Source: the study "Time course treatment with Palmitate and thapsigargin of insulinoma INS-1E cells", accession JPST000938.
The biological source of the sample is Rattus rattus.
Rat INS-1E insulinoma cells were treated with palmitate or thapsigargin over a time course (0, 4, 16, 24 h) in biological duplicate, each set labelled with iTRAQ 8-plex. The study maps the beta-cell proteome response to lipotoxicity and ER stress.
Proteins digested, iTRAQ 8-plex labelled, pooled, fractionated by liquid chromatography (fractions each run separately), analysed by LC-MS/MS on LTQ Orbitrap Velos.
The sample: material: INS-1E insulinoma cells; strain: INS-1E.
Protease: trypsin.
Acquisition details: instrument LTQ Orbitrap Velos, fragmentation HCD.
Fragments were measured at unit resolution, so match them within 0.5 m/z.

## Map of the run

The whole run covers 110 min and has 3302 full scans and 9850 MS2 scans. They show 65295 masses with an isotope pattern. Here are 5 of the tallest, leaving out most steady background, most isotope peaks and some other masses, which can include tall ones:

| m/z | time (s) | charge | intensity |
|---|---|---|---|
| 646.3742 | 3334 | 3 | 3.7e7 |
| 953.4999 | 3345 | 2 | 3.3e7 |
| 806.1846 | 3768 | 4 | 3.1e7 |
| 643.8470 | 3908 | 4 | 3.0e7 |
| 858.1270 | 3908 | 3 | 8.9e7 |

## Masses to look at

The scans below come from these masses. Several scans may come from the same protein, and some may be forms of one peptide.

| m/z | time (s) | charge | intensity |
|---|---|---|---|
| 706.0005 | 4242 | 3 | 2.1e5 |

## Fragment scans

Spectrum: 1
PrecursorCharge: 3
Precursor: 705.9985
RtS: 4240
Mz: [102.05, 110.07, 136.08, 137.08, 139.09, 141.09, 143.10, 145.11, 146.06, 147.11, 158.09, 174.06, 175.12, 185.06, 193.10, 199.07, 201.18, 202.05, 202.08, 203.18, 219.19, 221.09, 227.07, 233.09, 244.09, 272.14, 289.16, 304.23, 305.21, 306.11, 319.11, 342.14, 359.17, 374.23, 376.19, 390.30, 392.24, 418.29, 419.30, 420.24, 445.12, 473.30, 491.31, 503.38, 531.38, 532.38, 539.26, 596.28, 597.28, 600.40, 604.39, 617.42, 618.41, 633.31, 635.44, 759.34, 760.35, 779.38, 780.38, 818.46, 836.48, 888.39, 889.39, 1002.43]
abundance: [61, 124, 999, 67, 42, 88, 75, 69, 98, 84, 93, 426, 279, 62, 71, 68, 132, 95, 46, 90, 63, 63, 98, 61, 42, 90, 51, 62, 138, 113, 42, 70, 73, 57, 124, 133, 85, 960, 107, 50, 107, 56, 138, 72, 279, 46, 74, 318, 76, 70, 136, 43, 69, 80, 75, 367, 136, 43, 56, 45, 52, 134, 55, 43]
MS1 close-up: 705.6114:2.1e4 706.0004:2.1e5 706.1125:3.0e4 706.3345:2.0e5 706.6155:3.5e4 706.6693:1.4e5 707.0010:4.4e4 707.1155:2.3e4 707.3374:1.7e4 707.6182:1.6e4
Peaks accounted for: none
Suggested sequence: no peptide assigned

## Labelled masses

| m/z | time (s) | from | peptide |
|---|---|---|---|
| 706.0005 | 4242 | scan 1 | no label |